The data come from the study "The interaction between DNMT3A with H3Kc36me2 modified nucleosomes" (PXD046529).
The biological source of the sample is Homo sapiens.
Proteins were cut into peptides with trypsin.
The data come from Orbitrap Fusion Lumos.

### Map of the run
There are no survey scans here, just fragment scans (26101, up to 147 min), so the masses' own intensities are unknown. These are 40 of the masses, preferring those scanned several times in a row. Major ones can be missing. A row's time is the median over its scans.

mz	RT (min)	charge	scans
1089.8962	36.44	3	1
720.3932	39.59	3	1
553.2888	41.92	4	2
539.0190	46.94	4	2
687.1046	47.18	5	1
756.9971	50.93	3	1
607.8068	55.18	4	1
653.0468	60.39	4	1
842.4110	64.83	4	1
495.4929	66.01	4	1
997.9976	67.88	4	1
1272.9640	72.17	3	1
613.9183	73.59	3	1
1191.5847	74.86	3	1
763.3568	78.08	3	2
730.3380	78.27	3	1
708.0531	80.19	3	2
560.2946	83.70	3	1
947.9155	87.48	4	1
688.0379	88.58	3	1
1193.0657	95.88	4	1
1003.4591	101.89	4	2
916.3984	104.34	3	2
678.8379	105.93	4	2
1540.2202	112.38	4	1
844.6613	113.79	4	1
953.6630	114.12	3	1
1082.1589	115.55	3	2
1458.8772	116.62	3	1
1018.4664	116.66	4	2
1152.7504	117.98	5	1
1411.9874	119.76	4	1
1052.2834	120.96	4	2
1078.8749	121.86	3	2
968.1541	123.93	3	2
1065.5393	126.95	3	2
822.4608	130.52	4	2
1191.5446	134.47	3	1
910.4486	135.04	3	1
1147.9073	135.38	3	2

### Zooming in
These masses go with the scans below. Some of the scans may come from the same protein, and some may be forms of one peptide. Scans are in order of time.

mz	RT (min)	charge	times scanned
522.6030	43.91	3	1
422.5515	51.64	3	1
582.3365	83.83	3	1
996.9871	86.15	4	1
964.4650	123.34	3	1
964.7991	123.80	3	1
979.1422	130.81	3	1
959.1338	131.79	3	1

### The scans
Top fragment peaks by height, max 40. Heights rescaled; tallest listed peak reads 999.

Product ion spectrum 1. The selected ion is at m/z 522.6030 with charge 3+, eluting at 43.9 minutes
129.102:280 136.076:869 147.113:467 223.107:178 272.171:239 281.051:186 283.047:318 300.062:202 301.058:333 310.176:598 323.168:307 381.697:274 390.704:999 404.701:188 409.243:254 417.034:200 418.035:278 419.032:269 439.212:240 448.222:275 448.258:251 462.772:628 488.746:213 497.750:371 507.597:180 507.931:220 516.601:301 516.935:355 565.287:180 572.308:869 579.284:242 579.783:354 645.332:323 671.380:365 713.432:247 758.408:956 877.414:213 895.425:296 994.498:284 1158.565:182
Matched peaks: 147.113 -> y1, 310.176 -> y2, 409.243 -> y3, 572.308 -> y4, 671.380 -> y5, 758.408 -> y6, 645.332 -> b5, 323.168 -> b5 2+, 404.701 -> b6 2+, 895.425 -> b7, 448.222 -> b7 2+, 994.498 -> b8, 497.750 -> b8 2+, 579.284 -> b9 2+, 129.102 -> y1-H2O, 877.414 -> b7-H2O, 439.212 -> b7-H2O 2+, 488.746 -> b8-H2O 2+, 516.601 -> precursor-H2O 3+, 516.935 -> precursor-NH3 3+, 136.076 -> Imm-Y
Interpretation: SRK[Carbamidomethyl]ESYSVYVYK 45%; or SRKE[Carbamidomethyl]SYSVYVYK 15%; or [Carbamidomethyl]-SRKESYSVYVYK 10%
The fragments leave the site open.

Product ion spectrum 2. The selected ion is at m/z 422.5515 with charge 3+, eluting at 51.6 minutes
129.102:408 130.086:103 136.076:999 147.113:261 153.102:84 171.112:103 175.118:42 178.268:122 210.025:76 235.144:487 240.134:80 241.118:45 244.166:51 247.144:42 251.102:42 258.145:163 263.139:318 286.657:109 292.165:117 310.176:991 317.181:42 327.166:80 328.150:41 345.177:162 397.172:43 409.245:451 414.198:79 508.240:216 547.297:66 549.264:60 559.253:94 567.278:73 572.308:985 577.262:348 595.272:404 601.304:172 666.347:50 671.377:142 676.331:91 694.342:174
Matched peaks: 147.113 -> y1, 310.176 -> y2, 409.245 -> y3, 572.308 -> y4, 286.657 -> y4 2+, 671.377 -> y5, 258.145 -> b2, 345.177 -> b3, 508.240 -> b4, 595.272 -> b5, 694.342 -> b6, 129.102 -> y1-H2O, 130.086 -> y1-NH3, 292.165 -> y2-H2O, 240.134 -> b2-H2O, 241.118 -> b2-NH3, 327.166 -> b3-H2O, 328.150 -> b3-NH3, 577.262 -> b5-H2O, 676.331 -> b6-H2O, 317.181 -> a3, 567.278 -> a5, 666.347 -> a6, 235.144 -> int VY-CO, 251.102 -> int SY, 263.139 -> int VY, 136.076 -> Imm-Y
Interpretation: KESYSVYVYK 99%

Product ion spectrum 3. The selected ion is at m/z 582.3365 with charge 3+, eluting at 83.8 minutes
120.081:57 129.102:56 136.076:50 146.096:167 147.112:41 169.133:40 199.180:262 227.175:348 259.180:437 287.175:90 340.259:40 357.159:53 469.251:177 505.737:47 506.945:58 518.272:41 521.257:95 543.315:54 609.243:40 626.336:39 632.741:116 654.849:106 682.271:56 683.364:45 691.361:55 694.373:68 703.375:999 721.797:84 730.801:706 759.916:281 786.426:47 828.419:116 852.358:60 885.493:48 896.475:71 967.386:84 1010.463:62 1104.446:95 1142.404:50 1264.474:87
Matched peaks: 147.112 -> y1, 521.257 -> y5, 691.361 -> y7, 828.419 -> y8, 626.336 -> y12 2+, 654.849 -> y13 2+, 703.375 -> y14 2+, 469.251 -> y14 3+, 759.916 -> y15 2+, 506.945 -> y15 3+, 227.175 -> b2, 340.259 -> b3, 129.102 -> y1-H2O, 694.373 -> y14-H2O 2+, 199.180 -> a2
Interpretation: LLLPGE[Dehydrated]LAKHAVSEGTK 85%

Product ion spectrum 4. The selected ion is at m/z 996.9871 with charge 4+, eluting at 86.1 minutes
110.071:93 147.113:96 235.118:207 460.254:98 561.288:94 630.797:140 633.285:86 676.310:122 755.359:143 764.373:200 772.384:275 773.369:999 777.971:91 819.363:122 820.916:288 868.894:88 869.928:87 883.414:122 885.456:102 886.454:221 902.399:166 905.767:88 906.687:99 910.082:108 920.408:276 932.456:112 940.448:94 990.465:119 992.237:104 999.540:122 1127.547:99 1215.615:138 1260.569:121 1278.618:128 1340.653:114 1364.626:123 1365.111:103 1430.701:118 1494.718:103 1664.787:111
Matched peaks: none made
Interpretation: not identified

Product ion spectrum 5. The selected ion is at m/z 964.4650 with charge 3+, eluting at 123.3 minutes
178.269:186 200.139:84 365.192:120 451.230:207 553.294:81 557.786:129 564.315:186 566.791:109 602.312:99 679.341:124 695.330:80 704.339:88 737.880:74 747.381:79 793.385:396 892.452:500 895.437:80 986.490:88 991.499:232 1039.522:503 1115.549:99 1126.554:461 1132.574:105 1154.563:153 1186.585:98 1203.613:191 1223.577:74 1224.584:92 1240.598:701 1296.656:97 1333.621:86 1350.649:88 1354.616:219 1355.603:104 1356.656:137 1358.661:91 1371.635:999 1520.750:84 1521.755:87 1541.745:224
Matched peaks: none made
Interpretation: no peptide assigned

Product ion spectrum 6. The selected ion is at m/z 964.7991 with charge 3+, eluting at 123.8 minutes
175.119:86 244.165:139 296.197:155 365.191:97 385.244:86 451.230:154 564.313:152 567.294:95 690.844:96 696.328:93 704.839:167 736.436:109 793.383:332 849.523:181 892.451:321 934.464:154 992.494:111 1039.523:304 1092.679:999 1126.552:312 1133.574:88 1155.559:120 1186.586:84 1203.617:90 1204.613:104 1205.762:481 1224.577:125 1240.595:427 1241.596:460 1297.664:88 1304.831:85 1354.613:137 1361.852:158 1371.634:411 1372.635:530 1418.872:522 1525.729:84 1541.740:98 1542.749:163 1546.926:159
Matched peaks: 175.119 -> y1, 451.230 -> y3, 564.313 -> y4, 793.383 -> y6, 892.451 -> y7, 1039.523 -> y8, 1126.552 -> y9, 1240.595 -> y10, 1371.634 -> y11, 1541.740 -> y13, 1224.577 -> y22 2+, 1354.613 -> y11-NH3, 1186.586 -> b12-H2O, 1241.596 -> y10 13C, 1372.635 -> y11 13C, 1542.749 -> y13 13C
Interpretation: [Gln->pyro-Glu]-QVHPDTGISSKAM[Oxidation]GIMNSFVNDIFER 90%

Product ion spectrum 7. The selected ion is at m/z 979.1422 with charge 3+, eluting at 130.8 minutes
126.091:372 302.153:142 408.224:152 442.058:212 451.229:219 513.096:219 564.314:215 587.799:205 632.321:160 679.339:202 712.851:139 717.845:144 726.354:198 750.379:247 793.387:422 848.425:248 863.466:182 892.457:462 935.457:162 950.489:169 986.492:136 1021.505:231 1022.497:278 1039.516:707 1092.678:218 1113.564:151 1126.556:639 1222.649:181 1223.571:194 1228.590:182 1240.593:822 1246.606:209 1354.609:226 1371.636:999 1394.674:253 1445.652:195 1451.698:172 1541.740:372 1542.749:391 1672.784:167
Matched peaks: 451.229 -> y3, 564.314 -> y4, 679.339 -> y5, 793.387 -> y6, 892.457 -> y7, 1039.516 -> y8, 1126.556 -> y9, 1240.593 -> y10, 1371.636 -> y11, 1541.740 -> y13, 1672.784 -> y14, 848.425 -> b8, 935.457 -> b9, 1022.497 -> b10, 632.321 -> b12 2+, 1394.674 -> b13, 1451.698 -> b14, 726.354 -> b14 2+, 1021.505 -> y8-H2O, 1223.571 -> y10-NH3, 1354.609 -> y11-NH3, 1228.590 -> y22-H2O 2+, 587.799 -> b11-H2O 2+, 1246.606 -> b12-NH3, 717.845 -> b14-NH3 2+, 302.153 -> int MGI, 126.091 -> Imm-K(ac)-NH3, 1542.749 -> y13 13C
Interpretation: QVHPDTGISSK[Acetyl]AMGIMNSFVNDIFER 40%

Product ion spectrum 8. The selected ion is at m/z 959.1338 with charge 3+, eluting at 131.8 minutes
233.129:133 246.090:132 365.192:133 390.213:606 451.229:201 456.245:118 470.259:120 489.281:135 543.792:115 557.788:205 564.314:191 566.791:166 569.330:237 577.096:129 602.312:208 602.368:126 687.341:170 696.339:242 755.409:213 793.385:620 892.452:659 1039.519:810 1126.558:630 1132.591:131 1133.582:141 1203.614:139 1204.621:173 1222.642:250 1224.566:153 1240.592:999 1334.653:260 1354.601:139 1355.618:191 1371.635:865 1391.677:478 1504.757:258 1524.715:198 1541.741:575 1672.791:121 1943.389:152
Matched peaks: none made
Interpretation: unassigned

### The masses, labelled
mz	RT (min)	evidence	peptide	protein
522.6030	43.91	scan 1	SRK[Carbamidomethyl]ESYSVYVYK (only a guess)	H2BC5 (or a close relative), if the peptide is right
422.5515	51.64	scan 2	KESYSVYVYK	H2BC5 (or a close relative)
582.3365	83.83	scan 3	LLLPGE[Dehydrated]LAKHAVSEGTK	H2BC5 (or a close relative)
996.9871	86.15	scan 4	no label	-
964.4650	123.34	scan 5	no label	-
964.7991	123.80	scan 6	[Gln->pyro-Glu]-QVHPDTGISSKAM[Oxidation]GIMNSFVNDIFER	H2BC5 (or a close relative)
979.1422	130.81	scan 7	QVHPDTGISSK[Acetyl]AMGIMNSFVNDIFER (only a guess)	H2BC5 (or a close relative), if the peptide is right
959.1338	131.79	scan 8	no label	-

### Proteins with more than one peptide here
- Scans 2, 3 and 6: 3 peptides of Histone H2B type 1-D (H2BC5, P58876). These scans cover residues 35-44, 48-73 and 101-117 of its 126 residues. Each could also come from a close relative. Scans 1 and 7 may belong here too.